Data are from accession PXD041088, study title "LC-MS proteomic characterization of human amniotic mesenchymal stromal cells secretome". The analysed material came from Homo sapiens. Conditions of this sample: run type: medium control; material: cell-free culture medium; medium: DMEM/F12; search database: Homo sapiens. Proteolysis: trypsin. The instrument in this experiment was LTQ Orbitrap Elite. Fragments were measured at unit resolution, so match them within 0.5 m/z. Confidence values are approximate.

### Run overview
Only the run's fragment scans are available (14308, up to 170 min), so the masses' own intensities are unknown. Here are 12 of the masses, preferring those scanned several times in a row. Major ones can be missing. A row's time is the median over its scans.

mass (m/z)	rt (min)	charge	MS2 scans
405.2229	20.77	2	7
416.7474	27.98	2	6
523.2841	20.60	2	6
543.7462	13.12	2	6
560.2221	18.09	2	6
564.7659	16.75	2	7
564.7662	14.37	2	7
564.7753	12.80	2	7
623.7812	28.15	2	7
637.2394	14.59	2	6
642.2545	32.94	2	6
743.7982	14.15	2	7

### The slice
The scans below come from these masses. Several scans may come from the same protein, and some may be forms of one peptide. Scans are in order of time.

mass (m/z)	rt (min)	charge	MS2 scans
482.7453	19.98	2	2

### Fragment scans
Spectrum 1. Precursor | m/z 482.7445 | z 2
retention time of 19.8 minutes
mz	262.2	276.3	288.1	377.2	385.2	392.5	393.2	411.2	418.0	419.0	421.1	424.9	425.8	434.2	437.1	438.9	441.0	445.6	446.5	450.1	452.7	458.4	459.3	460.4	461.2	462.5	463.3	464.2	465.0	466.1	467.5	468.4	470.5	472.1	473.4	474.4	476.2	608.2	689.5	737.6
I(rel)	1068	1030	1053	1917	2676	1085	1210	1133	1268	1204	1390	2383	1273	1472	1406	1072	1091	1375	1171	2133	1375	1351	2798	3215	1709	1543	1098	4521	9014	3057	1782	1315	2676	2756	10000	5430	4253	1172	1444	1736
Matches: {"FNDNLVSR": "low, 50%"}
Assigned peaks: y2+ or b2+ at 262.2; b3+ at 377.2; p-H2O++ at 473.4

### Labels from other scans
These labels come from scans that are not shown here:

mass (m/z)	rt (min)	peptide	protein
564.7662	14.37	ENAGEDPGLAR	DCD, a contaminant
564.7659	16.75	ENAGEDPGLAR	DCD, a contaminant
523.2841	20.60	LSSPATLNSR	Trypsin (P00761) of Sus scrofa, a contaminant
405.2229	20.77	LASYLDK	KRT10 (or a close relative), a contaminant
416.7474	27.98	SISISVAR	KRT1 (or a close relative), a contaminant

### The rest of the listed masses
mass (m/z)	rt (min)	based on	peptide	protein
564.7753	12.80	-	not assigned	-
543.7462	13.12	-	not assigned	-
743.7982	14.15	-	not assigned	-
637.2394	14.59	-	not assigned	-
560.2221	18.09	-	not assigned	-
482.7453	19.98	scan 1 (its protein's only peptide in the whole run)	FNDNLVSR (uncertain)	SMC1B, if the peptide is right (rests on one peptide)
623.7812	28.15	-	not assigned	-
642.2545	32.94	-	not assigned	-